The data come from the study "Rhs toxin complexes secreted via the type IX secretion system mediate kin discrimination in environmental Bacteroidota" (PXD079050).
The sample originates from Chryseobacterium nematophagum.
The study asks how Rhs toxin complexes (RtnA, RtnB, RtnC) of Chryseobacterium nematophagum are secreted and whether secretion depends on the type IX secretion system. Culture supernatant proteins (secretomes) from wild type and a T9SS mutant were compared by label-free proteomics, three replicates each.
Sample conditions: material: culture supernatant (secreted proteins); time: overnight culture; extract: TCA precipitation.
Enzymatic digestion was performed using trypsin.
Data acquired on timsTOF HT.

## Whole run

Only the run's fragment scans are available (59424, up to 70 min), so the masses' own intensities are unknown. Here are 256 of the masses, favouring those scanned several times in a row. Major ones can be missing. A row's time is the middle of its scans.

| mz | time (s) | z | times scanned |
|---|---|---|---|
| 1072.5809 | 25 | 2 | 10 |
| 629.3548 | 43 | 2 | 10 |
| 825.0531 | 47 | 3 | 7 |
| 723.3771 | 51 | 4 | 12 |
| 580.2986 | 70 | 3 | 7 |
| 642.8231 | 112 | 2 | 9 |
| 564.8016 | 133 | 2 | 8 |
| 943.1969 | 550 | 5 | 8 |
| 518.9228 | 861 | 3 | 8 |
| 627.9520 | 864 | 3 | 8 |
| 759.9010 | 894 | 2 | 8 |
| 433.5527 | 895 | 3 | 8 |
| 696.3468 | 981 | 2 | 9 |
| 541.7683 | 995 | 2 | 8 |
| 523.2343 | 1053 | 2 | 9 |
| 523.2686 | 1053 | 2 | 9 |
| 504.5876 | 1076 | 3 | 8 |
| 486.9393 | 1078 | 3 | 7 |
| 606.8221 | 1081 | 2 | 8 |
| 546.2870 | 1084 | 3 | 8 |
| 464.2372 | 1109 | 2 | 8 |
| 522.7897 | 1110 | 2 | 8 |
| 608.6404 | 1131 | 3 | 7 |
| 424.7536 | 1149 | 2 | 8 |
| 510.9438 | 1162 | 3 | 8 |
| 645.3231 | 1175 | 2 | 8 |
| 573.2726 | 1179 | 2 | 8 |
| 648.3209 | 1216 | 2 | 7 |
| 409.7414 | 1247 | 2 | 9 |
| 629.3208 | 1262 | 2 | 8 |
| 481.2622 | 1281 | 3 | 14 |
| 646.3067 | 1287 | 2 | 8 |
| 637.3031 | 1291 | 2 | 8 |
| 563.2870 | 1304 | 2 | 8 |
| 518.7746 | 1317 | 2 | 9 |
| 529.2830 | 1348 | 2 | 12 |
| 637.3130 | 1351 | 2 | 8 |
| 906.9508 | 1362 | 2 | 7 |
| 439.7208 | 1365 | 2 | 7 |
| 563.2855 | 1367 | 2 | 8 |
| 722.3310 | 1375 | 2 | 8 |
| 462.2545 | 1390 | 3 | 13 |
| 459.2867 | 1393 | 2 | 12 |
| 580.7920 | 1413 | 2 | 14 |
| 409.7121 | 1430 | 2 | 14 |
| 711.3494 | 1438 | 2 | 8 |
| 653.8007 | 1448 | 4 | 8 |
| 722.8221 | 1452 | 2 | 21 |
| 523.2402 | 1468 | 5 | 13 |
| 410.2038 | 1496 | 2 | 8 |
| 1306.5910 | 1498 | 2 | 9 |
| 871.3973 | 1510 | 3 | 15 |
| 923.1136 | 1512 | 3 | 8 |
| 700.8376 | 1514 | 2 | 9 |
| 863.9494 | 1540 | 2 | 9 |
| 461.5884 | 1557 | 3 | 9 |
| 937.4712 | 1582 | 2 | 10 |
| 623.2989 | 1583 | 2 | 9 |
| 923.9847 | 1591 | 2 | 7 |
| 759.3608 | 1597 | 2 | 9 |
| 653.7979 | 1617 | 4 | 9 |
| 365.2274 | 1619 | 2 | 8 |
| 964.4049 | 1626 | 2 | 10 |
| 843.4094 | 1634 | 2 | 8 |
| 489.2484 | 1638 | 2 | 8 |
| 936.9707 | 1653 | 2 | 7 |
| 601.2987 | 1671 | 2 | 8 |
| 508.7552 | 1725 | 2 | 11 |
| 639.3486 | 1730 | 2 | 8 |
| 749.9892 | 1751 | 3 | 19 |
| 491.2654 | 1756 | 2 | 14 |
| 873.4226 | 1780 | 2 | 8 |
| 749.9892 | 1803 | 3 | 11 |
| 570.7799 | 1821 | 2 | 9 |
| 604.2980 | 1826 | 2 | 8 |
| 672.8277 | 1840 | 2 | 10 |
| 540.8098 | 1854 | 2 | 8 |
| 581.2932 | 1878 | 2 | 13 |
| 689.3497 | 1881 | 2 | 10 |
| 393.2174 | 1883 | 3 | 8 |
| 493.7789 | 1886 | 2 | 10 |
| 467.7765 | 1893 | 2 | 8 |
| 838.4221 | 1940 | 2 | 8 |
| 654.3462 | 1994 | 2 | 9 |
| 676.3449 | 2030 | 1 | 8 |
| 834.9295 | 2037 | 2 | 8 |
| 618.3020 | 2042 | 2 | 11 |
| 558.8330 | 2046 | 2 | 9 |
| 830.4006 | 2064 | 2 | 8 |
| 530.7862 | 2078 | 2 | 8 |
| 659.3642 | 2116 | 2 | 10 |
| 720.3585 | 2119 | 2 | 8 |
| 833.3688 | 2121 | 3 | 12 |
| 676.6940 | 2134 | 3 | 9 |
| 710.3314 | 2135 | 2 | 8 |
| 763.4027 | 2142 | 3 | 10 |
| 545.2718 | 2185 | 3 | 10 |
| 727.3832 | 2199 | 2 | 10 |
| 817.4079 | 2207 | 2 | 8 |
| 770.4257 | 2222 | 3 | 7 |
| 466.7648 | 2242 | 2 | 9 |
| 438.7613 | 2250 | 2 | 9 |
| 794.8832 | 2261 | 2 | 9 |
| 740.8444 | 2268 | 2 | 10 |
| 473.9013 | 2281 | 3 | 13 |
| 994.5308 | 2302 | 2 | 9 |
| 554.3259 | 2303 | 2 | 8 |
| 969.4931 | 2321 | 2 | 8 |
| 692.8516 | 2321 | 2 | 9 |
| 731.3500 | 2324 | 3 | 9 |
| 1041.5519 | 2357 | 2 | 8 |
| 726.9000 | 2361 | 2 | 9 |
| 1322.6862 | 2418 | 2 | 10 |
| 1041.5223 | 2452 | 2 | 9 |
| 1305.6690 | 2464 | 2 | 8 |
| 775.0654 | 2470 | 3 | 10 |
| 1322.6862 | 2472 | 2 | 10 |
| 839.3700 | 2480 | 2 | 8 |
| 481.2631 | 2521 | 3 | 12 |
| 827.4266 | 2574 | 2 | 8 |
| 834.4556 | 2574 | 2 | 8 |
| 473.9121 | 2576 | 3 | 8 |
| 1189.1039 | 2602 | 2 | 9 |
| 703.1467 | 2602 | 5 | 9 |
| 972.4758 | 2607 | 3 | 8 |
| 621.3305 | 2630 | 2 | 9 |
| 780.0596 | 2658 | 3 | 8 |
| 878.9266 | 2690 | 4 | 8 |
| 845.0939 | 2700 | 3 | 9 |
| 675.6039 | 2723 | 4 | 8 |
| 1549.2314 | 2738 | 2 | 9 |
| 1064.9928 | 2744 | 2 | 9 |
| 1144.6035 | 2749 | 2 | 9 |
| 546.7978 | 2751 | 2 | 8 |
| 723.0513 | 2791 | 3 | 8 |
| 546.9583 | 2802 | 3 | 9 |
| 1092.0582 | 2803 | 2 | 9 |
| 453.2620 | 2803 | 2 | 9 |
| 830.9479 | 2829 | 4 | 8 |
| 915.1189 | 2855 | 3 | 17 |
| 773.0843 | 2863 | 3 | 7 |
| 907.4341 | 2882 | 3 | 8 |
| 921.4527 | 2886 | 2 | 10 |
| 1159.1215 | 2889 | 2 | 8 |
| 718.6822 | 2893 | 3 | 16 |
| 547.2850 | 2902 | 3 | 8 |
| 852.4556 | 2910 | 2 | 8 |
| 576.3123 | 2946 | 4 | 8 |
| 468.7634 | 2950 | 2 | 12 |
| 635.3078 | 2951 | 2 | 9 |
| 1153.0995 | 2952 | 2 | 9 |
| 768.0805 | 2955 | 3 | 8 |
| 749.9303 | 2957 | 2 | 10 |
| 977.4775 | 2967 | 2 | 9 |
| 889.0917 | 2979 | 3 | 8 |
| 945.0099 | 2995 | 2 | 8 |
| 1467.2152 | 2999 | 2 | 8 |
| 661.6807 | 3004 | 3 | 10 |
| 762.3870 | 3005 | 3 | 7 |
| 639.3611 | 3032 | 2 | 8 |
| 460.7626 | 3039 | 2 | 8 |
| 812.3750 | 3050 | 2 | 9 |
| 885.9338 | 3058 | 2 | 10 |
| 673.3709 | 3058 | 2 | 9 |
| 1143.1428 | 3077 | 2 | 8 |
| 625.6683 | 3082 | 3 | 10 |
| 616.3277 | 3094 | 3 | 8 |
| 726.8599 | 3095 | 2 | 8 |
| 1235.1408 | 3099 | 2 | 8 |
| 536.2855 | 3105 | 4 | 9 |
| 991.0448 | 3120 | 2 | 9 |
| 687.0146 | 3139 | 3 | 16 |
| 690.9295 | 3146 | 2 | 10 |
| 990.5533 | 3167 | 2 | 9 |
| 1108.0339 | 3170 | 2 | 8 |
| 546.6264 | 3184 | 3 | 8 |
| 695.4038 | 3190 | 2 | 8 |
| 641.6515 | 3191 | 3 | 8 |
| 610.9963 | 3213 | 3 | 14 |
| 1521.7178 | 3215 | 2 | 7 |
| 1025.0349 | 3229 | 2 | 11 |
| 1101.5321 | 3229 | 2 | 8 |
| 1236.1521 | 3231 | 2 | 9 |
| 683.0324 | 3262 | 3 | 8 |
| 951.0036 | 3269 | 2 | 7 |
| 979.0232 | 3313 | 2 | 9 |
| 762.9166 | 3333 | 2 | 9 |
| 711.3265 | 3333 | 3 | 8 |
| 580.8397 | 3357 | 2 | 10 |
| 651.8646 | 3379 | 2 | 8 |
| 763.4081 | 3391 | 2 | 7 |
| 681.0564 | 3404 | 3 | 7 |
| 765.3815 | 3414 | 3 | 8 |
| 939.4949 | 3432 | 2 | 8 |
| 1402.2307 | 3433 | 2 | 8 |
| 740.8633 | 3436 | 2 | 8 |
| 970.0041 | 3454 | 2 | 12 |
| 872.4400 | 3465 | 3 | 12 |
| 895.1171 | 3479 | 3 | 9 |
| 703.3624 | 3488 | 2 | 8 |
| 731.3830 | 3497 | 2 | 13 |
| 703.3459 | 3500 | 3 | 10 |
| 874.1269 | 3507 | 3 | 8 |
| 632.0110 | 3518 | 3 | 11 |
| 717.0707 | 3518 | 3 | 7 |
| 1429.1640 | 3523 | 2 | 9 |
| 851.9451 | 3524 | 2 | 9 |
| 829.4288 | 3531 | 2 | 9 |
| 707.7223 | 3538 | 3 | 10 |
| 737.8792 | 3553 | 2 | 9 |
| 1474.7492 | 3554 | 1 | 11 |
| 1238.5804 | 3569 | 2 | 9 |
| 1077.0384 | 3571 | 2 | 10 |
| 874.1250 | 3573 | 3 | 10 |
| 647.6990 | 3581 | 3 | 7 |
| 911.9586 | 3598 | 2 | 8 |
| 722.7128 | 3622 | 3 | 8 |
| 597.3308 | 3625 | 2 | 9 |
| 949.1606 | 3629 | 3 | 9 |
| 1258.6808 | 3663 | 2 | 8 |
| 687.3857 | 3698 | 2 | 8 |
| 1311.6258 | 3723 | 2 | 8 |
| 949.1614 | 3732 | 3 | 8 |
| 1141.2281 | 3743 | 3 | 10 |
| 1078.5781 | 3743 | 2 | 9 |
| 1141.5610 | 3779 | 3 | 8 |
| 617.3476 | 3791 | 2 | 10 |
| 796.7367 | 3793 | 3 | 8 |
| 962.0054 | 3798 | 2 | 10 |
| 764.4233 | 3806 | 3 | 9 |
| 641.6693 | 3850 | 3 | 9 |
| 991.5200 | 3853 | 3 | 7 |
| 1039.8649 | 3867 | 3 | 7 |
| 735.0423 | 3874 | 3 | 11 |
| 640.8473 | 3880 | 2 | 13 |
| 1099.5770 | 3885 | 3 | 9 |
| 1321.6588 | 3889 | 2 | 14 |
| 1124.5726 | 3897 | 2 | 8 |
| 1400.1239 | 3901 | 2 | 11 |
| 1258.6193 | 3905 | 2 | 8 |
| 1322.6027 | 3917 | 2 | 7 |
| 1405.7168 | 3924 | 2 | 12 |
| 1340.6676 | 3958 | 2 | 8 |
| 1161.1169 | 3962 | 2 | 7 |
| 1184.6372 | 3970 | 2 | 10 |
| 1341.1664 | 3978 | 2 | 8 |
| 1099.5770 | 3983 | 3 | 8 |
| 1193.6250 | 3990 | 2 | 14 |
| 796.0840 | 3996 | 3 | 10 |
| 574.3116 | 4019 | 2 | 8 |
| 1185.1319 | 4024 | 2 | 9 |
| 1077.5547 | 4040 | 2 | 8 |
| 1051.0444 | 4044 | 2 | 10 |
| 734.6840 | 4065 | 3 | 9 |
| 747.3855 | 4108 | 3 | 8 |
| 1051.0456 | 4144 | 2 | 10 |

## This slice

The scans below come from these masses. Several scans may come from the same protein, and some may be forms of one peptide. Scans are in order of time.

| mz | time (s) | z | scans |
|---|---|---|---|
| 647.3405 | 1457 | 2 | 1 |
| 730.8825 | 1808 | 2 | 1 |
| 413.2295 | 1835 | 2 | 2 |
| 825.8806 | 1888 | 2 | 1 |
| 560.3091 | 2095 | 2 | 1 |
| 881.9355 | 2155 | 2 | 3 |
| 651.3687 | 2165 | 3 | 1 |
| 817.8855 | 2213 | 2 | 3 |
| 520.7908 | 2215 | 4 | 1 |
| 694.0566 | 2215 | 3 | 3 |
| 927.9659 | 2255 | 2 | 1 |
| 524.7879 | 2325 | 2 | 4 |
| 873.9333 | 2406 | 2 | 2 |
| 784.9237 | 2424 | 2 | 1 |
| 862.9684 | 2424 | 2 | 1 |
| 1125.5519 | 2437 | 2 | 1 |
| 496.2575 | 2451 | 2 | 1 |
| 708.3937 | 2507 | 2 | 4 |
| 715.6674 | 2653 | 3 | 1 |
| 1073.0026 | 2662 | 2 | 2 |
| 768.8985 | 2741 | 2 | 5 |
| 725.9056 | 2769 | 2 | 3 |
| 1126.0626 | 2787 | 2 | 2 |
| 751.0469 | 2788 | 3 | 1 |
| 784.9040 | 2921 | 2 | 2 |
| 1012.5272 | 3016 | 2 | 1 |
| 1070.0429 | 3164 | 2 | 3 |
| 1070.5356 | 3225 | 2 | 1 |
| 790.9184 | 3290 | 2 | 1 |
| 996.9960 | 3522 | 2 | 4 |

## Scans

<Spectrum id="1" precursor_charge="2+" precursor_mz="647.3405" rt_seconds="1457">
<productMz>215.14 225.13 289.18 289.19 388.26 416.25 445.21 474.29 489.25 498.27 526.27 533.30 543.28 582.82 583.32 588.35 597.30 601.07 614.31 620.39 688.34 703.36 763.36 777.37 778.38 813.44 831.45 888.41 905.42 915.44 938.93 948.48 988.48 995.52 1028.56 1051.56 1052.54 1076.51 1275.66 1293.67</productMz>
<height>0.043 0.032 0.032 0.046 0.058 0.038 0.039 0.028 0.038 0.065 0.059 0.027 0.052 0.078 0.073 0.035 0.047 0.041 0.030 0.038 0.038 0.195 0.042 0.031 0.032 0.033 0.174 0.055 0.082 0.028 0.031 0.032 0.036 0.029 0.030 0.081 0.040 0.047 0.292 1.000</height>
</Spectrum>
Best match: ELGYKN(+0.98)AEVAAK
Estimated confidence: 98%
Other contenders: n/a
Peak annotations: y3 at 289.19 | y4 at 388.26 | y7 at 703.36 | y8 at 831.45 | y10 at 1051.56 | y10²⁺ at 526.27 | y11²⁺ at 582.82 | b7 at 777.37 | b10 at 1076.51 | y8-H2O at 813.44 | y9-NH3²⁺ at 489.25 | b2-H2O at 225.13 | b4-H2O at 445.21 | b6-H2O at 688.34 | b8-H2O at 888.41 | b9-NH3 at 988.48 | a2 at 215.14 | parent at 1293.67

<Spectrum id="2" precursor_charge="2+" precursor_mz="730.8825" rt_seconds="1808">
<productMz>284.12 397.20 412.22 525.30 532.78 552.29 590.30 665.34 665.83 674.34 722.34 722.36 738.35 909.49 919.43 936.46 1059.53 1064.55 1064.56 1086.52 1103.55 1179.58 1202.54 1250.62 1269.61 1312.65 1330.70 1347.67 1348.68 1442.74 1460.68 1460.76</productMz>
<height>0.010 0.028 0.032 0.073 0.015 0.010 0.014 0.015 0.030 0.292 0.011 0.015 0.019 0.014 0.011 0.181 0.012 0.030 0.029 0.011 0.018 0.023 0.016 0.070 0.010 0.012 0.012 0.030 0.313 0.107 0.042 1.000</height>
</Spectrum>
Best match: IPADKPTWGSFNK
Estimated confidence: 99%
Other contenders: n/a
Peak annotations: y5 at 552.29 | y6 at 738.35 | y8 at 936.46 | y9 at 1064.55 | y9²⁺ at 532.78 | y10 at 1179.58 | y10²⁺ at 590.30 | y11 at 1250.62 | y12 at 1347.67 | y12²⁺ at 674.34 | b4 at 397.20 | b5 at 525.30 | b8 at 909.49 | y8-NH3 at 919.43 | y12-H2O²⁺ at 665.34 | y12-NH3²⁺ at 665.83 | parent-NH3²⁺ at 722.36 | parent at 1460.76 | PADK internal at 412.22

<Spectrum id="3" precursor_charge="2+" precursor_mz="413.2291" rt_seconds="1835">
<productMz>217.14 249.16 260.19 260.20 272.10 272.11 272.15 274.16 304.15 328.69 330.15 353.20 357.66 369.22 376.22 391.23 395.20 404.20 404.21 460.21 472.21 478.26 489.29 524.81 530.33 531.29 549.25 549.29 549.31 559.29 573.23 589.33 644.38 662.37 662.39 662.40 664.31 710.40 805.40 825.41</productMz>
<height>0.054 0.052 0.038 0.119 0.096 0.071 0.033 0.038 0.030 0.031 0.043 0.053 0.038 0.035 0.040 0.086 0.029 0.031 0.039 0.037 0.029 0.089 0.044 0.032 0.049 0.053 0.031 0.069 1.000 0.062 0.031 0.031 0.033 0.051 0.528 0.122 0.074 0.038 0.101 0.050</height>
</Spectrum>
Best match: YIASMLK
Estimated confidence: 99%
Other contenders: n/a
Peak annotations: y2 at 260.20 | y3 at 391.23 | y4 at 478.26 | y5 at 549.31 | y6 at 662.39 | y5-H2O at 531.29 | y6-H2O at 644.38 | a2 at 249.16

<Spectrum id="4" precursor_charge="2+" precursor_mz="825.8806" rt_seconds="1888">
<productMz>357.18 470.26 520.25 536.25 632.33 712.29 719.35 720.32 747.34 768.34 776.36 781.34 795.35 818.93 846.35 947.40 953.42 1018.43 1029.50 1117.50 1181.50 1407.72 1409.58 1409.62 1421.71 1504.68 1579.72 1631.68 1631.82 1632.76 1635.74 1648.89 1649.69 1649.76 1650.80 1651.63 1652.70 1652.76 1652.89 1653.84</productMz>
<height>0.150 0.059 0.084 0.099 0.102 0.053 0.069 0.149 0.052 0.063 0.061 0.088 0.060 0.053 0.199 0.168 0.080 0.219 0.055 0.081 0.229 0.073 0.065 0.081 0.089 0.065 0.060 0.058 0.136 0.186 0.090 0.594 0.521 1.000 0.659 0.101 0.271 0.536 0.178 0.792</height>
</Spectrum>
Best match: IQDLYATYM(+15.99)NM(+15.99)QK
Estimated confidence: 99%
Other contenders: n/a
Peak annotations: y4 at 536.25 | y6 at 846.35 | y7 at 947.40 | y8 at 1018.43 | y9 at 1181.50 | y11 at 1409.62 | b3 at 357.18 | b4 at 470.26 | y9-CH4SO at 1117.50

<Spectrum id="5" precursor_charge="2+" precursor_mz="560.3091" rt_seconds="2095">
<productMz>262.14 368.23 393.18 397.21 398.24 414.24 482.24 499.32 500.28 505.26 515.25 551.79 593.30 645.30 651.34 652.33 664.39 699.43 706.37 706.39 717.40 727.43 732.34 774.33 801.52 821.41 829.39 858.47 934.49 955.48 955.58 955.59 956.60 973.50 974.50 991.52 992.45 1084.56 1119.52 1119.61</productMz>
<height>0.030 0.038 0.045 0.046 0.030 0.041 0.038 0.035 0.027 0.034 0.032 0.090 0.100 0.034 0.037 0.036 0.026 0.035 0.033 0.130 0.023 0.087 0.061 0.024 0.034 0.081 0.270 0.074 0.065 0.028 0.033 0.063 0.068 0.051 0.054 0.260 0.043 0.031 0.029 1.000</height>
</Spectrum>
Best match: KGLDISLMDK
Estimated confidence: 99%
Other contenders: n/a
Peak annotations: y2 at 262.14 | y3 at 393.18 | y5 at 593.30 | y6 at 706.39 | y7 at 821.41 | y8 at 934.49 | y9 at 991.52 | b4 at 414.24 | b7 at 727.43 | b8 at 858.47 | b9 at 973.50 | y9-NH3 at 974.50 | b4-NH3 at 397.21 | b9-H2O at 955.48 | parent-NH3²⁺ at 551.79 | parent at 1119.61

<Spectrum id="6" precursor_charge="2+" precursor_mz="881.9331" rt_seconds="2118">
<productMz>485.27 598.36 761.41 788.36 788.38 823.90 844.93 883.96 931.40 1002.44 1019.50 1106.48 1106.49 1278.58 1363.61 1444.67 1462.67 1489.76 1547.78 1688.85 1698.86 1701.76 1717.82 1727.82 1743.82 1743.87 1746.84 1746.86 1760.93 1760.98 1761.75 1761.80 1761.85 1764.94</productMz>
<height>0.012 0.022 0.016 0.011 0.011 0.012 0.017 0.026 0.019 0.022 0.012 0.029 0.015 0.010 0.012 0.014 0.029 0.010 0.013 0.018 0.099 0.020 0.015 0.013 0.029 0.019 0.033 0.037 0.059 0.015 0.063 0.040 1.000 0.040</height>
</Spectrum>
Best match: KIQDLYATYM(+15.99)NMQK
Estimated confidence: 50%
Other contenders: KIQDLYATYMNM(+15.99)QK [35%]
Positional isomers that this scan does not fully resolve.
Peak annotations for the first candidate: y7 at 931.40 | y8 at 1002.44 | y10 at 1278.58 | b4 at 485.27 | b5 at 598.36 | b6 at 761.41

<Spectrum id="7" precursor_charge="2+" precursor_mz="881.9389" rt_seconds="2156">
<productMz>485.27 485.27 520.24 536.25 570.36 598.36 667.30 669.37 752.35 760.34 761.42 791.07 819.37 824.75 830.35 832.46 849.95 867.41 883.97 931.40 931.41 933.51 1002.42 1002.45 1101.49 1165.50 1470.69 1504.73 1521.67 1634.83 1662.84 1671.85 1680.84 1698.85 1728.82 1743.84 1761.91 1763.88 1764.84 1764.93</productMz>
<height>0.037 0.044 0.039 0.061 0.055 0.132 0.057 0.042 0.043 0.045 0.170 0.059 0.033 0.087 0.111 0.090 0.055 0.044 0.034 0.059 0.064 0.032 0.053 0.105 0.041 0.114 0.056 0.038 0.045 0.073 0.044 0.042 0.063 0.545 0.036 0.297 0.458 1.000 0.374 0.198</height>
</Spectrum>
Best match: KIQDLYATYMNM(+15.99)QK
Estimated confidence: 85%
Other contenders: KIQDLYATYM(+15.99)NMQK [10%]
Positional isomers that this scan does not fully resolve.
Peak annotations for the first candidate: y4 at 536.25 | y5 at 667.30 | y6 at 830.35 | y7 at 931.40 | y8 at 1002.45 | y9 at 1165.50 | y12 at 1521.67 | b4 at 485.27 | b5 at 598.36 | b6 at 761.42 | b7 at 832.46 | b8 at 933.51 | y7-CH4SO at 867.41 | b12-H2O at 1470.69 | a5 at 570.36 | QDLY internal at 520.24

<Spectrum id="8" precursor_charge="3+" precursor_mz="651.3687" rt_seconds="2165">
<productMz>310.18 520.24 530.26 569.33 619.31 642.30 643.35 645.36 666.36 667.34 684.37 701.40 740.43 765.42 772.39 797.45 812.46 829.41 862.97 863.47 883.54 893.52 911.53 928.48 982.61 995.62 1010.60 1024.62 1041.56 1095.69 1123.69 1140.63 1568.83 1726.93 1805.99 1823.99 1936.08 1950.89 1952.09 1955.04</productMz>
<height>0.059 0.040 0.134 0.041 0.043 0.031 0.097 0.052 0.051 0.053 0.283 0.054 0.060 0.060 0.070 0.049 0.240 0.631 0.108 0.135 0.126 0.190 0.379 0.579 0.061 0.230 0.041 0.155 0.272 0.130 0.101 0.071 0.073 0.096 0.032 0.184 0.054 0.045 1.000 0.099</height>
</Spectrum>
Best match: KVGVNADKVIVGEIGYYK
Estimated confidence: 99%
Other contenders: n/a
Peak annotations: y2 at 310.18 | y4 at 530.26 | y5 at 643.35 | y6 at 772.39 | y7 at 829.41 | y8 at 928.48 | y9 at 1041.56 | y10 at 1140.63 | y14 at 1568.83 | y16²⁺ at 862.97 | y17 at 1823.99 | b7 at 684.37 | b8 at 812.46 | b9 at 911.53 | b10 at 1024.62 | b11 at 1123.69 | b15²⁺ at 740.43 | b17 at 1805.99 | b7-H2O at 666.36 | b7-NH3 at 667.34 | b9-H2O at 893.52 | a9 at 883.54 | a11 at 1095.69 | parent-H2O³⁺ at 645.36 | parent at 1952.09 | y16²⁺ iso1 at 863.47

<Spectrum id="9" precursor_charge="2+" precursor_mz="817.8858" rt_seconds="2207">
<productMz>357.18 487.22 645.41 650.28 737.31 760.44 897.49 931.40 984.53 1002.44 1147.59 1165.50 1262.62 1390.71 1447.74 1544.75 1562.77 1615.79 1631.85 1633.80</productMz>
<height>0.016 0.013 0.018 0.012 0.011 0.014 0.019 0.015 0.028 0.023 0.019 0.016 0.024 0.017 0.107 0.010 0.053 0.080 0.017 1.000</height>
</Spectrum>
Best match: IQDLYATYM(+15.99)NMQK
Estimated confidence: 50%
Other contenders: IQDLYATYMNM(+15.99)QK [40%]
Positional isomers that this scan does not fully resolve.
Peak annotations for the first candidate: y7 at 931.40 | y8 at 1002.44 | y9 at 1165.50 | b3 at 357.18

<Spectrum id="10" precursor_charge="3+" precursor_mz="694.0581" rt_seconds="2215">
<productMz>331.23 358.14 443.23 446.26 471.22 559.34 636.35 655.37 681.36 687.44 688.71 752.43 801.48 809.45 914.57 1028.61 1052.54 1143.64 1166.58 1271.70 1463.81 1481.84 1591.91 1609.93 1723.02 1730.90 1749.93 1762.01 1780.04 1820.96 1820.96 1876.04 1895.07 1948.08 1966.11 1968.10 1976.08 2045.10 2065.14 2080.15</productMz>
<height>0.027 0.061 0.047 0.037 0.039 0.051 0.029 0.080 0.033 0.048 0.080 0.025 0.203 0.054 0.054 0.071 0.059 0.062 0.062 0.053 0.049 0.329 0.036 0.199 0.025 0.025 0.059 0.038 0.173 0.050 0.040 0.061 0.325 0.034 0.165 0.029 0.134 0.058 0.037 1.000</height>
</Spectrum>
Best match: NADGIKPIQDNINKIDAIK
Estimated confidence: 99%
Other contenders: n/a
Peak annotations: y3 at 331.23 | y4 at 446.26 | y5 at 559.34 | y6 at 687.44 | y7 at 801.48 | y8 at 914.57 | y9 at 1028.61 | y10 at 1143.64 | y11 at 1271.70 | y11²⁺ at 636.35 | y13 at 1481.84 | y14 at 1609.93 | y15 at 1723.02 | y16 at 1780.04 | y17 at 1895.07 | y18 at 1966.11 | b4 at 358.14 | b5 at 471.22 | b8 at 809.45 | b10 at 1052.54 | b11 at 1166.58 | b16 at 1749.93 | b17 at 1820.96 | y13-H2O at 1463.81 | y14-H2O at 1591.91 | y16-H2O at 1762.01 | y18-H2O at 1948.08 | a5 at 443.23 | parent at 2080.15

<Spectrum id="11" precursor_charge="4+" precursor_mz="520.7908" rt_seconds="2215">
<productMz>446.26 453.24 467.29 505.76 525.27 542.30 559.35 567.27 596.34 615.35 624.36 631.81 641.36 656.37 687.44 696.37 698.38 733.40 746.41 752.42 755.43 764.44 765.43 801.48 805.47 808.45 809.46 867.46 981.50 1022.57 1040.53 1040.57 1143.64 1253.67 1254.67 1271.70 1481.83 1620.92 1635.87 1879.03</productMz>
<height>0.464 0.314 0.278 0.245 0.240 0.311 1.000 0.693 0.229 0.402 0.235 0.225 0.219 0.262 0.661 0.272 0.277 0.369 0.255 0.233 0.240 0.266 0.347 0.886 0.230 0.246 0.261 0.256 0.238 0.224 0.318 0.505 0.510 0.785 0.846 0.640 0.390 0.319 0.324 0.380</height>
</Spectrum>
Same neutral mass as scan 10, at another charge and at about the same time. Shared peaks include scan 10's y4, y5, y6, y7, y10, y11 and y13.
Best match: NADGIKPIQDNINKIDAIK
Estimated confidence: 99%
Other contenders: n/a
Peak annotations: y4 at 446.26 | y5 at 559.35 | y6 at 687.44 | y7 at 801.48 | y10 at 1143.64 | y11 at 1271.70 | y13 at 1481.83 | y14²⁺ at 805.47 | b7 at 696.37 | y11-NH3 at 1254.67 | parent²⁺ at 1040.57

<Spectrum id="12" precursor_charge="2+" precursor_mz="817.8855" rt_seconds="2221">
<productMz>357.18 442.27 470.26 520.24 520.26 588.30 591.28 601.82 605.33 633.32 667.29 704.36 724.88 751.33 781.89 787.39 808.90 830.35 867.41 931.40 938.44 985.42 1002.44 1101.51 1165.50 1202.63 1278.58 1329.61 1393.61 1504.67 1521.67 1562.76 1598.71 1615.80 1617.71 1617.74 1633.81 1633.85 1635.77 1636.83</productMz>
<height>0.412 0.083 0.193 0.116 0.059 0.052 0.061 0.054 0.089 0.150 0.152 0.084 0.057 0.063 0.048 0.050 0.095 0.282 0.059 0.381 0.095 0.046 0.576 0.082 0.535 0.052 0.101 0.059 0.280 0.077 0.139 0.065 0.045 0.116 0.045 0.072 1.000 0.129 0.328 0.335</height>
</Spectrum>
Compared with scan 4, the neutral mass is about 15.99 Da lighter. Recurring here: scan 4's b3 and b4. Moved by the same mass: that scan's y4 to 520.26, y6 to 830.35, y7 to 931.40, y8 to 1002.44, y9 to 1165.50.
Best match: IQDLYATYM(+15.99)NMQK
Estimated confidence: 90%
Other contenders: IQDLYATYMNM(+15.99)QK [5%]
Positional isomers that this scan does not fully resolve.
Peak annotations for the first candidate: y4 at 520.26 | y5 at 667.29 | y6 at 830.35 | y7 at 931.40 | y8 at 1002.44 | y9 at 1165.50 | y10 at 1278.58 | y11 at 1393.61 | y12 at 1521.67 | b3 at 357.18 | b4 at 470.26 | b5 at 633.32 | b6 at 704.36 | y7-CH4SO at 867.41 | y8-CH4SO at 938.44 | y8-NH3 at 985.42 | y9-CH4SO at 1101.51 | y11-CH4SO at 1329.61 | a4 at 442.27 | a5 at 605.33 | QDLY internal at 520.24

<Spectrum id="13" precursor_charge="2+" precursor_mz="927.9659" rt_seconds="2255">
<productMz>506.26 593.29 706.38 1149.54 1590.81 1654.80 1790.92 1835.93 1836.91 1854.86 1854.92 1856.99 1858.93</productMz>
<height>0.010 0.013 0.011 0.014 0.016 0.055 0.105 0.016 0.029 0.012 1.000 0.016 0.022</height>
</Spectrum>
Compared with scan 5, this peptide measures about 735.31 Da heavier. The peaks in common include scan 5's y5 and y6. Moved by the same mass: scan 5's b4 to 1149.54 (b11 here).
Best match: TVM(+15.99)ATTDKGLDISLMDK
Estimated confidence: 90%
Other contenders: n/a
Peak annotations: y4 at 506.26 | y5 at 593.29 | y6 at 706.38 | y15 at 1654.80 | b11 at 1149.54 | y15-CH4SO at 1590.81 | parent at 1854.92

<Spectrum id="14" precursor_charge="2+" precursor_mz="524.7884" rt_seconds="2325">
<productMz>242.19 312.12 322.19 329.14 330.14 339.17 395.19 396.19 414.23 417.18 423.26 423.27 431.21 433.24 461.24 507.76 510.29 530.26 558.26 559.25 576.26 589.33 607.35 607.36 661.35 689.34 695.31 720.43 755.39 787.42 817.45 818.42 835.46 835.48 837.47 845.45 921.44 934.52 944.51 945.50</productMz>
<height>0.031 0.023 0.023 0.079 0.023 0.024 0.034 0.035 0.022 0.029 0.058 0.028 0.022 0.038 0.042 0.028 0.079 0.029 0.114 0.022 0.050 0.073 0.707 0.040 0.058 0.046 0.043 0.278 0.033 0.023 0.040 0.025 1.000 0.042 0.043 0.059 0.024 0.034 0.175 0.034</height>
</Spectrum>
Best match: NVDLPSYLK
Estimated confidence: 99%
Other contenders: n/a
Peak annotations: y3 at 423.26 | y4 at 510.29 | y5 at 607.35 | y6 at 720.43 | y7 at 835.46 | y8 at 934.52 | b3 at 329.14 | y5-H2O at 589.33 | y7-H2O at 817.45 | y7-NH3 at 818.42 | b3-NH3 at 312.12 | LPSY internal at 461.24

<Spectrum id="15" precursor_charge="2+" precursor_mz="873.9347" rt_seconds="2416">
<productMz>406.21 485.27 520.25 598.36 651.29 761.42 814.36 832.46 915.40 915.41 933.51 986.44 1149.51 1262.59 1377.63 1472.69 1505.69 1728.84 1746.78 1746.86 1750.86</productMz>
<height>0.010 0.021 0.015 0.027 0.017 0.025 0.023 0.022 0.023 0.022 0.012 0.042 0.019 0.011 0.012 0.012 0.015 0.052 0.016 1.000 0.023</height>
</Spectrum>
Compared with scan 7, this peptide measures about 16.01 Da lighter. Shared peaks include scan 7's b4, b5, b6, b7 and b8. Moved by the same mass: that scan's y4 to 520.25, y5 to 651.29, y6 to 814.36, y8 to 986.44, y9 to 1149.51.
Best match: KIQDLYATYMNMQK
Estimated confidence: 99%
Other contenders: n/a
Peak annotations: y3 at 406.21 | y4 at 520.25 | y5 at 651.29 | y6 at 814.36 | y7 at 915.41 | y8 at 986.44 | y9 at 1149.51 | y10 at 1262.59 | y11 at 1377.63 | y12 at 1505.69 | b4 at 485.27 | b5 at 598.36 | b6 at 761.42 | b7 at 832.46 | b8 at 933.51 | b12 at 1472.69 | parent at 1746.86

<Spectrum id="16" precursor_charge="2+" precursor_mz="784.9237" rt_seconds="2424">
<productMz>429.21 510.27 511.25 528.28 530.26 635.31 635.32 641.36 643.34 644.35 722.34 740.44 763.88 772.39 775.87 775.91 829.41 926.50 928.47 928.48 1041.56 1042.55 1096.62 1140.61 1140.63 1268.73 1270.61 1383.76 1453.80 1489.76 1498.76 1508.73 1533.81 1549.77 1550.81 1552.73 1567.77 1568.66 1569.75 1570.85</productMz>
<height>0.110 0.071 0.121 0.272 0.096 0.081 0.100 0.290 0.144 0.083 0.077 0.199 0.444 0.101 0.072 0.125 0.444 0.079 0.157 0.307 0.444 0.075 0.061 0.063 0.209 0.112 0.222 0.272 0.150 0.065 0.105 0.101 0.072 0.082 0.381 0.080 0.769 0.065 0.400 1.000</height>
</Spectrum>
Against scan 8, the neutral mass is about 383.25 Da lighter. Recurring here: scan 8's y4, y5, y6, y7, y8, y9 and y10. Moved by the same mass: scan 8's b8 to 429.21 (b4 here), b9 to 528.28 (b5 here), b10 to 641.36 (b6 here), b11 to 740.44 (b7 here).
Best match: NADKVIVGEIGYYK
Estimated confidence: 99%
Other contenders: n/a
Peak annotations: y4 at 530.26 | y5 at 643.34 | y6 at 772.39 | y7 at 829.41 | y8 at 928.48 | y9 at 1041.56 | y10 at 1140.63 | y11 at 1268.73 | y12 at 1383.76 | b4 at 429.21 | b5 at 528.28 | b6 at 641.36 | b7 at 740.44 | b9 at 926.50 | b11 at 1096.62 | b5-H2O at 510.27 | b5-NH3 at 511.25 | parent-H2O²⁺ at 775.91

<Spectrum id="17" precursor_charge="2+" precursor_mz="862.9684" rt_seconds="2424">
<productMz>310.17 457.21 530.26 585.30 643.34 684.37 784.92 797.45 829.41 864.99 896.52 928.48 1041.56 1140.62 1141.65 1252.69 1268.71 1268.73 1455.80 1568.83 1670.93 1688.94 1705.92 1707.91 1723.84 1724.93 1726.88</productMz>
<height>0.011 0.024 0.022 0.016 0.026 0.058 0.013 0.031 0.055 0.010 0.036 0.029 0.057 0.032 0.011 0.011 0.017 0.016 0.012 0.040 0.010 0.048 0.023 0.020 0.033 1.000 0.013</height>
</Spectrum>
Compared with scan 16, this peptide measures about 156.09 Da heavier. The peaks in common include scan 16's y4, y5, y7, y8, y9, y10 and y11. Shifted by that mass: that scan's b4 to 585.30 (b6 here), b5 to 684.37 (b7 here), b6 to 797.45 (b8 here), b7 to 896.52 (b9 here), b11 to 1252.69 (b13 here).
Best match: GVNADKVIVGEIGYYK
Estimated confidence: 99%
Other contenders: n/a
Peak annotations: y2 at 310.17 | y4 at 530.26 | y5 at 643.34 | y7 at 829.41 | y8 at 928.48 | y9 at 1041.56 | y10 at 1140.62 | y11 at 1268.73 | y14 at 1568.83 | y14²⁺ at 784.92 | b5 at 457.21 | b6 at 585.30 | b7 at 684.37 | b8 at 797.45 | b9 at 896.52 | b13 at 1252.69 | parent at 1724.93

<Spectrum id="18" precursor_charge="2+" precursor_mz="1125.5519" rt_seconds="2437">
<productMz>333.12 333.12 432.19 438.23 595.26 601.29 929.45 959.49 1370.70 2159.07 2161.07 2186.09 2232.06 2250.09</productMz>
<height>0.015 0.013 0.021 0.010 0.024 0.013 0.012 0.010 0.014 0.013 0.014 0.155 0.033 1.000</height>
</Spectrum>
Best match: M(+15.99)NAVYLGDASLGLGRDYYQK
Estimated confidence: 90%
Other contenders: n/a
Peak annotations: y3 at 438.23 | y4 at 601.29 | y7 at 929.45 | y12 at 1370.70 | y17²⁺ at 959.49 | b3 at 333.12 | b4 at 432.19 | b5 at 595.26 | parent at 2250.09

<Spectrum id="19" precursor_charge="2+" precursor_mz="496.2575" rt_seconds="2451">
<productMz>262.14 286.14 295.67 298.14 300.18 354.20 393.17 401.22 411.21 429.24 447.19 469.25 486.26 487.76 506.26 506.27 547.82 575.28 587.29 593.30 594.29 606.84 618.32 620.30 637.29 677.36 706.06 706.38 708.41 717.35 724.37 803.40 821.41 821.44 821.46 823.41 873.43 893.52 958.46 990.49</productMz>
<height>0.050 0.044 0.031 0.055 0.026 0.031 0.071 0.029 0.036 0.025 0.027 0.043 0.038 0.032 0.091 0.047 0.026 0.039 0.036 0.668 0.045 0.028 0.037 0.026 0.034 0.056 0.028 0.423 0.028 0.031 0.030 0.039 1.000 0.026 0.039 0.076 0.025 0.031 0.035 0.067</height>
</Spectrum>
Relative to scan 5, this peptide measures about 128.10 Da lighter. Shared peaks include scan 5's y2, y3, y5, y6 and y7. Shifted by that mass: that scan's b4 to 286.14 (b3 here).
Best match: GLDISLMDK
Estimated confidence: 99%
Other contenders: n/a
Peak annotations: y2 at 262.14 | y3 at 393.17 | y4 at 506.26 | y5 at 593.30 | y6 at 706.38 | y7 at 821.41 | y7²⁺ at 411.21 | b3 at 286.14 | b5 at 486.26 | y5-H2O at 575.28 | y7-H2O at 803.40

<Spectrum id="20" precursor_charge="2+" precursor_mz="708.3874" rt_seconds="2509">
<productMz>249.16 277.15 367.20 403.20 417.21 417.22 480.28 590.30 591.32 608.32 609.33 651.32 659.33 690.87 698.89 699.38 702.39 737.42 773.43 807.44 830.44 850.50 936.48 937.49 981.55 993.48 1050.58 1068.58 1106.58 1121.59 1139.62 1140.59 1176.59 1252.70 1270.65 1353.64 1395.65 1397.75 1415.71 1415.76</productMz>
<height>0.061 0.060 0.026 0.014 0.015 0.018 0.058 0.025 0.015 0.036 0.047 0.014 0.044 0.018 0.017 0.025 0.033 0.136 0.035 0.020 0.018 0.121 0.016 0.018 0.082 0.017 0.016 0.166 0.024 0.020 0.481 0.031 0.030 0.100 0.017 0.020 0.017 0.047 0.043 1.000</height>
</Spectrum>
Against scan 3, the neutral mass is about 590.32 Da heavier. Shifted by that mass: scan 3's y2 to 850.50 (y7 here), y3 to 981.55 (y8 here), y4 to 1068.58 (y9 here), y5 to 1139.62 (y10 here), y6 to 1252.70 (y11 here).
Best match: YIASMLKELGYK
Estimated confidence: 99%
Other contenders: n/a
Peak annotations: y3 at 367.20 | y4 at 480.28 | y5 at 609.33 | y6 at 737.42 | y7 at 850.50 | y8 at 981.55 | y9 at 1068.58 | y10 at 1139.62 | y11 at 1252.70 | b2 at 277.15 | b7 at 807.44 | b8 at 936.48 | b10 at 1106.58 | y5-H2O at 591.32 | y9-H2O at 1050.58 | y10-H2O at 1121.59 | b4-H2O at 417.22 | a2 at 249.16 | parent-H2O²⁺ at 699.38 | parent at 1415.76 | IASM internal at 403.20 | b8 iso1 at 937.49

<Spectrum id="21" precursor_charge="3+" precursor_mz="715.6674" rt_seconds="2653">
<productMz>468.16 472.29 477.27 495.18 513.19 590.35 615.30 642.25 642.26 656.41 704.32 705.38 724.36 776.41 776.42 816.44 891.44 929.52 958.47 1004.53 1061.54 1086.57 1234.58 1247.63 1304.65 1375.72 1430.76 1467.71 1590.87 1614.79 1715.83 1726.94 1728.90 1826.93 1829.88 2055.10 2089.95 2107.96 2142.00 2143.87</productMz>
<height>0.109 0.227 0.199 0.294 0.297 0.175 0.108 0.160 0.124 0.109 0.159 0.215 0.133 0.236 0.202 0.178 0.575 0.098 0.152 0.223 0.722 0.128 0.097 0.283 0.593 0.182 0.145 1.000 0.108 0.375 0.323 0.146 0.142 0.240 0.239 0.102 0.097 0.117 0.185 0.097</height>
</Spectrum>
Best match: EGENTFYGWGIDADLKDSK
Estimated confidence: 99%
Other contenders: n/a
Peak annotations: y4 at 477.27 | y5 at 590.35 | y6 at 705.38 | y8 at 891.44 | y9 at 1004.53 | y10 at 1061.54 | y11 at 1247.63 | y12 at 1304.65 | y13 at 1467.71 | y14 at 1614.79 | y15 at 1715.83 | y16 at 1829.88 | b5-H2O at 513.19

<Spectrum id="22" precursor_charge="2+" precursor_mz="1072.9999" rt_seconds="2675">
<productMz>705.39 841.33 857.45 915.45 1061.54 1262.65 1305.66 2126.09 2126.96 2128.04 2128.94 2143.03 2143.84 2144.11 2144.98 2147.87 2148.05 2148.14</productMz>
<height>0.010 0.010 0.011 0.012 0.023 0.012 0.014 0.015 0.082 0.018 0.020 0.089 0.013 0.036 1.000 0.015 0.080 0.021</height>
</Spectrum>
Best match: EGENTFYGWGIDADLKDSK
Estimated confidence: 60%
Other contenders: n/a
Peak annotations: y6 at 705.39 | y10 at 1061.54 | y16²⁺ at 915.45 | b7 at 841.33 | parent at 2144.98

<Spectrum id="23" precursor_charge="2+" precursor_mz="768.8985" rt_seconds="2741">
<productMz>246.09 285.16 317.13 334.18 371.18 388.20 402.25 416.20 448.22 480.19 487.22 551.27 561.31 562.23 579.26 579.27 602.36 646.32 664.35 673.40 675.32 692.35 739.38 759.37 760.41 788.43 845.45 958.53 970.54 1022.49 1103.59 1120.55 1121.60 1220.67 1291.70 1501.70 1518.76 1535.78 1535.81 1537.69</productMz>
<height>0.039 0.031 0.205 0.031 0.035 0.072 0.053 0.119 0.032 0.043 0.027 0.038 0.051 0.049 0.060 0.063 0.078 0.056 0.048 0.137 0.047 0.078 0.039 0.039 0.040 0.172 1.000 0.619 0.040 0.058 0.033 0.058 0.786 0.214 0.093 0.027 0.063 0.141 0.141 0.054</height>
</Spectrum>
Best match: MNAVYLGDASLGLGR
Estimated confidence: 99%
Other contenders: n/a
Peak annotations: y4 at 402.25 | y6 at 602.36 | y7 at 673.40 | y8 at 788.43 | y9 at 845.45 | y10 at 958.53 | y11 at 1121.60 | y11²⁺ at 561.31 | y12 at 1220.67 | y13 at 1291.70 | b2 at 246.09 | b3 at 317.13 | b4 at 416.20 | b5 at 579.26 | b6 at 692.35 | y11-H2O at 1103.59 | b5-NH3 at 562.23 | b6-NH3 at 675.32 | a4 at 388.20 | a6 at 664.35 | NAV internal at 285.16 | AVY internal at 334.18 | NAVY internal at 448.22

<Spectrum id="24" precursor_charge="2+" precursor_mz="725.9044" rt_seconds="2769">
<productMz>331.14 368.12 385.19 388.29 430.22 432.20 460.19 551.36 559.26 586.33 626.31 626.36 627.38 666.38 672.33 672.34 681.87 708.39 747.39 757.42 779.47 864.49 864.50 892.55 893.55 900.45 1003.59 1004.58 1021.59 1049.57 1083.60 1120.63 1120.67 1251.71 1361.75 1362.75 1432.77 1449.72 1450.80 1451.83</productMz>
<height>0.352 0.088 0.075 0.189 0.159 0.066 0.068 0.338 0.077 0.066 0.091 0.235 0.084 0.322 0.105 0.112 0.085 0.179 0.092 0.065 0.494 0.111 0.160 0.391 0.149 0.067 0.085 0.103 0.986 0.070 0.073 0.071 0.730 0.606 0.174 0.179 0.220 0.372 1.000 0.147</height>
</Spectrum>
Best match: AQMVELIDYLKK
Estimated confidence: 99%
Other contenders: n/a
Peak annotations: y3 at 388.29 | y4 at 551.36 | y5 at 666.38 | y6 at 779.47 | y7 at 892.55 | y8 at 1021.59 | y9 at 1120.67 | y10 at 1251.71 | y10²⁺ at 626.36 | b3 at 331.14 | b4 at 430.22 | b5 at 559.26 | b6 at 672.34 | b8 at 900.45 | y8-H2O at 1003.59 | y11-H2O at 1361.75 | y11-NH3 at 1362.75 | parent at 1450.80 | y8-H2O iso1 at 1004.58

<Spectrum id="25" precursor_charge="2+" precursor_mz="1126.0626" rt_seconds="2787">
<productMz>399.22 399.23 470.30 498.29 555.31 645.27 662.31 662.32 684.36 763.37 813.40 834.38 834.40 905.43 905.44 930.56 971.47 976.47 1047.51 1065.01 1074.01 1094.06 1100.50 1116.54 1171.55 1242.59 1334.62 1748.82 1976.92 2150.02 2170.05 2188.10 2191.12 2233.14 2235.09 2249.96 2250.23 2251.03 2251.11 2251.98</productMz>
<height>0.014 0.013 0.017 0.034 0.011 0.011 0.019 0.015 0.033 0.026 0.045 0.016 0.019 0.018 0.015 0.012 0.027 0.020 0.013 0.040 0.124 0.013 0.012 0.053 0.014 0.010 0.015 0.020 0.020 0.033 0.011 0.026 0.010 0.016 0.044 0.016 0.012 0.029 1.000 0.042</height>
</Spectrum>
Best match: LAEDTDNNSM(+15.99)TILNSLLKDK
Estimated confidence: 60%
Other contenders: n/a
Peak annotations: y8 at 930.56 | b6 at 645.27 | b16 at 1748.82 | parent-CH4SO²⁺ at 1094.06 | parent at 2251.11

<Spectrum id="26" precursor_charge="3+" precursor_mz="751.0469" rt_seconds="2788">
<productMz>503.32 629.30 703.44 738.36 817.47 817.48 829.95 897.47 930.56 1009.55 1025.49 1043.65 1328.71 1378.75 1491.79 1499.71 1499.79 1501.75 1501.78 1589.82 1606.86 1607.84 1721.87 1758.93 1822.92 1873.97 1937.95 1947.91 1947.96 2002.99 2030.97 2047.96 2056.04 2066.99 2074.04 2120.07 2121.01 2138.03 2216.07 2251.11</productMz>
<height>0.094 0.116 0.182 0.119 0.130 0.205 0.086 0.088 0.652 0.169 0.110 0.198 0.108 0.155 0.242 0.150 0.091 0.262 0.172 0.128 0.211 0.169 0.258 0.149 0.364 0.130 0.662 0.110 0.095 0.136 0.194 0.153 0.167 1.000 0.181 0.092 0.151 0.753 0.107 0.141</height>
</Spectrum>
Best match: LAEDTDNNSM(+15.99)TILNSLLKDK
Estimated confidence: 99%
Other contenders: n/a
Peak annotations: y4 at 503.32 | y6 at 703.44 | y7 at 817.48 | y8 at 930.56 | y9 at 1043.65 | y12 at 1378.75 | y14 at 1606.86 | y15 at 1721.87 | y16 at 1822.92 | y17 at 1937.95 | y18 at 2066.99 | y19 at 2138.03 | y14-NH3 at 1589.82 | y16-CH4SO at 1758.93 | y18-CH4SO at 2002.99 | y18-NH3²⁺ at 1025.49 | y19-NH3 at 2121.01 | parent at 2251.11

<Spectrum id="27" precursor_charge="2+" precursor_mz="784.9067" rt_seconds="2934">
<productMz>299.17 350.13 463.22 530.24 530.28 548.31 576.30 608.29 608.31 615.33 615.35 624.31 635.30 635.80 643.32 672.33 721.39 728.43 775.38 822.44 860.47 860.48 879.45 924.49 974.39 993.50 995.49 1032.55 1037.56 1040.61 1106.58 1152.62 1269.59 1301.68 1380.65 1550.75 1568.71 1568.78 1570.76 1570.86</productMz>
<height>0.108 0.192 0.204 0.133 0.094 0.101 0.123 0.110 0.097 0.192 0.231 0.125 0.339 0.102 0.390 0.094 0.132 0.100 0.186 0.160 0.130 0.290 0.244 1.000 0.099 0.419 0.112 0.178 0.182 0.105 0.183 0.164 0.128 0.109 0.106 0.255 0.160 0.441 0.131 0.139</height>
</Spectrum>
Best match: GYELINGTLGEAFGK
Estimated confidence: 99%
Other contenders: n/a
Peak annotations: y6 at 608.31 | y7 at 721.39 | y8 at 822.44 | y9 at 879.45 | y10 at 993.50 | y11 at 1106.58 | b3 at 350.13 | b4 at 463.22 | b5 at 576.30 | b6-H2O at 672.33 | a5 at 548.31

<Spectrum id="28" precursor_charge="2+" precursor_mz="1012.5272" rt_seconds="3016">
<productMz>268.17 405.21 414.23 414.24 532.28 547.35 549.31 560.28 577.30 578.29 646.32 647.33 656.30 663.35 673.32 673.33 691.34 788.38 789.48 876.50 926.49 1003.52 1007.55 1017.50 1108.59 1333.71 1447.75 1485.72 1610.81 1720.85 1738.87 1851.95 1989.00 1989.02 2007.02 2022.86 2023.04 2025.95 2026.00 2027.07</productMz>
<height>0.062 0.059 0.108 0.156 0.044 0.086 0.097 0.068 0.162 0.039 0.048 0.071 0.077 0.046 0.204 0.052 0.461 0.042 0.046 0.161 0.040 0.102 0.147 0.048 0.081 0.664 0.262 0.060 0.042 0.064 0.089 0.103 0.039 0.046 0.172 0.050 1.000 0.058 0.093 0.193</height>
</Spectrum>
Best match: ATLQYNPQTMSELSTLVK
Estimated confidence: 99%
Other contenders: n/a
Peak annotations: y5 at 547.35 | y7 at 789.48 | y8 at 876.50 | y9 at 1007.55 | y10 at 1108.59 | y12 at 1333.71 | y13 at 1447.75 | y14 at 1610.81 | y15 at 1738.87 | y16 at 1851.95 | y16²⁺ at 926.49 | b4 at 414.24 | b5 at 577.30 | b6 at 691.34 | b7 at 788.38 | b9 at 1017.50 | y15-H2O at 1720.85 | b3-H2O at 268.17 | b5-NH3 at 560.28 | b6-H2O at 673.33 | a6 at 663.35 | parent-H2O²⁺ at 1003.52 | LQY internal at 405.21

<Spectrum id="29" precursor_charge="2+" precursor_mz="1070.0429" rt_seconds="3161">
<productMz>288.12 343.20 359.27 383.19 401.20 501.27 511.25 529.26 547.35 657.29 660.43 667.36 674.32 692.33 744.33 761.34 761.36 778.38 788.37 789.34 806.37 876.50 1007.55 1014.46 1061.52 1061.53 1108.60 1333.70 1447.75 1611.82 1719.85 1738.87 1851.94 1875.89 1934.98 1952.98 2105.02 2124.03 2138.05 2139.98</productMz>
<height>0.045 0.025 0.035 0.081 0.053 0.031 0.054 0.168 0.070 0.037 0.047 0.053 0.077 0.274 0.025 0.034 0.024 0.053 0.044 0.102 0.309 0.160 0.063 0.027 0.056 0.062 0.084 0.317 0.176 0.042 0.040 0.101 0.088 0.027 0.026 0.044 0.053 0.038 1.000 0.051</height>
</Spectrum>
Against scan 28, this peptide measures about 115.03 Da heavier. Recurring here: that scan's y5, y8, y9, y10, y12, y13, y15 and y16. Moved by the same mass: that scan's b4 to 529.26 (b5 here), b5 to 692.33 (b6 here), b6 to 806.37 (b7 here).
Best match: DATLQYNPQTMSELSTLVK
Estimated confidence: 99%
Other contenders: n/a
Peak annotations: y3 at 359.27 | y5 at 547.35 | y6 at 660.43 | y8 at 876.50 | y9 at 1007.55 | y10 at 1108.60 | y12 at 1333.70 | y12²⁺ at 667.36 | y13 at 1447.75 | y15 at 1738.87 | y16 at 1851.94 | b3 at 288.12 | b4 at 401.20 | b5 at 529.26 | b6 at 692.33 | b7 at 806.37 | y17-H2O at 1934.98 | b4-H2O at 383.19 | b5-H2O at 511.25 | b6-H2O at 674.32 | b7-H2O at 788.37 | b7-NH3 at 789.34 | b9-NH3 at 1014.46 | b17-H2O at 1875.89 | a5 at 501.27 | a7 at 778.38 | parent-NH3²⁺ at 1061.52 | TLQ internal at 343.20

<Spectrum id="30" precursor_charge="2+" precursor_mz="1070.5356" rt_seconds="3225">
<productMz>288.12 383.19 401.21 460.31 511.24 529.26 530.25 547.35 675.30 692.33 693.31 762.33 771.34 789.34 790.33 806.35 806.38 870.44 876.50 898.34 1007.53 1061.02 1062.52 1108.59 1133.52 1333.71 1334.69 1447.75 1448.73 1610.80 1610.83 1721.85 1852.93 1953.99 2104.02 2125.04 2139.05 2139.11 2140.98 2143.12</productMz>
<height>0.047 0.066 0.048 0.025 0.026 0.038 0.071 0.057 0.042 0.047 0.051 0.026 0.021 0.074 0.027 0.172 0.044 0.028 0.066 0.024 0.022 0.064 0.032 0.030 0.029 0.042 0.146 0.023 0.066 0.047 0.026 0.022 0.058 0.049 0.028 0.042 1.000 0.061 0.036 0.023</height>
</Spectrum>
Compared with scan 29, the neutral mass is about 0.99 Da heavier. The peaks in common include scan 29's b4, b5, b6, b7, y5, y8, y9 and y10. Moved by the same mass: that scan's y12 to 1334.69, y13 to 1448.73, y16 to 1852.93.
Best match: DATLQYNPQ(+0.98)TMSELSTLVK
Estimated confidence: 65%
Other contenders: DATLQ(+0.98)YNPQTMSELSTLVK [25%]
Positional isomers that this scan does not fully resolve.
Peak annotations for the first candidate: y4 at 460.31 | y5 at 547.35 | y8 at 876.50 | y9 at 1007.53 | y10 at 1108.59 | y12 at 1334.69 | y13 at 1448.73 | y15²⁺ at 870.44 | y16 at 1852.93 | y17 at 1953.99 | b3 at 288.12 | b4 at 401.21 | b5 at 529.26 | b6 at 692.33 | b7 at 806.38 | b10 at 1133.52 | y15-H2O at 1721.85 | b4-H2O at 383.19 | b6-NH3 at 675.30 | b7-NH3 at 789.34

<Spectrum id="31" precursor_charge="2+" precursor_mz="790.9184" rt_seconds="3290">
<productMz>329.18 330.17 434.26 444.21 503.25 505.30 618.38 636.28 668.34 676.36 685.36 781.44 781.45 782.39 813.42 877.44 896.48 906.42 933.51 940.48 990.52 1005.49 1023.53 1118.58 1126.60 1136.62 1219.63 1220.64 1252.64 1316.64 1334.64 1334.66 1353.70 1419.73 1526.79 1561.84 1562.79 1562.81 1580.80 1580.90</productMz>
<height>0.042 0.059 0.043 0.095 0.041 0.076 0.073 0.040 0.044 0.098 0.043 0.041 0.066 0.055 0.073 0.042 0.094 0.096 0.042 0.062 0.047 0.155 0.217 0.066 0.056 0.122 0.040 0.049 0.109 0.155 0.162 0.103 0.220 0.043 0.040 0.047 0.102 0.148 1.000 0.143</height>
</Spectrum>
Best match: NLTDLQN(+0.98)YLASVTK
Estimated confidence: 95%
Other contenders: n/a
Peak annotations: y4 at 434.26 | y5 at 505.30 | y6 at 618.38 | y7 at 781.45 | y8 at 896.48 | y11 at 1252.64 | y12 at 1353.70 | b3 at 329.18 | b4 at 444.21 | b6 at 685.36 | b6-NH3 at 668.34 | b12-NH3 at 1316.64 | parent-NH3²⁺ at 782.39 | LTD internal at 330.17

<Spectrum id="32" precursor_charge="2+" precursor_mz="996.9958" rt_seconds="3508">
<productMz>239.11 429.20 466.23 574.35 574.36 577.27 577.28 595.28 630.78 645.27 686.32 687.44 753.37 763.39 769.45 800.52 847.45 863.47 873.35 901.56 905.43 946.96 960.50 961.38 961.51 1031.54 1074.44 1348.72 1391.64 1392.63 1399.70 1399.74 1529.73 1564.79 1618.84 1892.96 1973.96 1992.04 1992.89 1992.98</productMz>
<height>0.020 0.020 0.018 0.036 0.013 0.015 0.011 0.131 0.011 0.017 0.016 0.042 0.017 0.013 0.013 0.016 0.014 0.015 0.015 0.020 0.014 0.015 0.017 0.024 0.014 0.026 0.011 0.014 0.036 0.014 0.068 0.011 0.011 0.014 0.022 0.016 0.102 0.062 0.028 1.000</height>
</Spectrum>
Best match: LAEDTDN(+0.98)NSMTILNSLLK
Estimated confidence: 50%
Other contenders: LAEDTDNN(+0.98)SMTILNSLLK [35%]
Positional isomers that this scan does not fully resolve.
Peak annotations for the first candidate: y5 at 574.36 | y6 at 687.44 | y7 at 800.52 | y8 at 901.56 | y12 at 1348.72 | y14 at 1564.79 | b4 at 429.20 | b6 at 645.27 | b9 at 961.38 | parent at 1992.98

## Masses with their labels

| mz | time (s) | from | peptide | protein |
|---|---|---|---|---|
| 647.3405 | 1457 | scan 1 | ELGYKN(+0.98)AEVAAK | M13 family peptidase (A0A3M7L7M8) |
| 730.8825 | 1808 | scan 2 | IPADKPTWGSFNK | M13 family peptidase (A0A3M7L7M8) |
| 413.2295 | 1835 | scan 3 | YIASMLK | M13 family peptidase (A0A3M7L7M8) |
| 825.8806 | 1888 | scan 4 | IQDLYATYM(+15.99)NM(+15.99)QK | M13 family peptidase (A0A3M7L7M8) |
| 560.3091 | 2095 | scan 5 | KGLDISLMDK | M13 family peptidase (A0A3M7L7M8) |
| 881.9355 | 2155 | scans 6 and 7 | KIQDLYATYMNM(+15.99)QK (site uncertain) | M13 family peptidase (A0A3M7L7M8) |
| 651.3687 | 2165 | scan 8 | KVGVNADKVIVGEIGYYK | M13 family peptidase (A0A3M7L7M8) |
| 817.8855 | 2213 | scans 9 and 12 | IQDLYATYM(+15.99)NMQK (site uncertain) | M13 family peptidase (A0A3M7L7M8) |
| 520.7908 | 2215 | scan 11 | NADGIKPIQDNINKIDAIK | M13 family peptidase (A0A3M7L7M8) |
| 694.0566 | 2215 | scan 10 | NADGIKPIQDNINKIDAIK | M13 family peptidase (A0A3M7L7M8) |
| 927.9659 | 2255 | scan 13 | TVM(+15.99)ATTDKGLDISLMDK | M13 family peptidase (A0A3M7L7M8) |
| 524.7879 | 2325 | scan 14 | NVDLPSYLK | M13 family peptidase (A0A3M7L7M8) |
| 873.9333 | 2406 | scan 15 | KIQDLYATYMNMQK | M13 family peptidase (A0A3M7L7M8) |
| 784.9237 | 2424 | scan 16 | NADKVIVGEIGYYK | M13 family peptidase (A0A3M7L7M8) |
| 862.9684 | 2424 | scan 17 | GVNADKVIVGEIGYYK | M13 family peptidase (A0A3M7L7M8) |
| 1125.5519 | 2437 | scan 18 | M(+15.99)NAVYLGDASLGLGRDYYQK | M13 family peptidase (A0A3M7L7M8) |
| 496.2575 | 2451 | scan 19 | GLDISLMDK | M13 family peptidase (A0A3M7L7M8) |
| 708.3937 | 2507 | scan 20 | YIASMLKELGYK | M13 family peptidase (A0A3M7L7M8) |
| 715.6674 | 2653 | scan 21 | EGENTFYGWGIDADLKDSK | M13 family peptidase (A0A3M7L7M8) |
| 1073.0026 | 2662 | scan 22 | EGENTFYGWGIDADLKDSK (uncertain) | M13 family peptidase (A0A3M7L7M8), if the peptide is right |
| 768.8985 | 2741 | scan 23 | MNAVYLGDASLGLGR | M13 family peptidase (A0A3M7L7M8) |
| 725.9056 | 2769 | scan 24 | AQMVELIDYLKK | M13 family peptidase (A0A3M7L7M8) |
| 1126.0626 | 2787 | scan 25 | LAEDTDNNSM(+15.99)TILNSLLKDK (uncertain) | M13 family peptidase (A0A3M7L7M8), if the peptide is right |
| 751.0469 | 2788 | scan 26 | LAEDTDNNSM(+15.99)TILNSLLKDK | M13 family peptidase (A0A3M7L7M8) |
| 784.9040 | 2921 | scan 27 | GYELINGTLGEAFGK | M13 family peptidase (A0A3M7L7M8) |
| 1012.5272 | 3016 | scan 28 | ATLQYNPQTMSELSTLVK | M13 family peptidase (A0A3M7L7M8) |
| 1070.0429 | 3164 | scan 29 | DATLQYNPQTMSELSTLVK | M13 family peptidase (A0A3M7L7M8) |
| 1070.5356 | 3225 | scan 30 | DATLQYNPQ(+0.98)TMSELSTLVK (site uncertain) | M13 family peptidase (A0A3M7L7M8) |
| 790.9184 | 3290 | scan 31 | NLTDLQN(+0.98)YLASVTK | M13 family peptidase (A0A3M7L7M8) |
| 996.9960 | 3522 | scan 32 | LAEDTDN(+0.98)NSMTILNSLLK (only a guess) | M13 family peptidase (A0A3M7L7M8), if the peptide is right |

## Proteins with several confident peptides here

- Scans 1, 2, 3, 4, 5, 6, 7, 8, 9, 10, 11, 12, 13, 14, 15, 16, 17, 18, 19, 20, 21, 23, 24, 26, 27, 28, 29, 30 and 31: 23 peptides of M13 family peptidase (D1632_14295, A0A3M7L7M8). These scans cover residues 29-45, 67-99, 108-121, 123-194, 209-227, 248-293, 352-366 and 379-390 of its 685 residues. Scans 22, 25 and 32 may belong here too.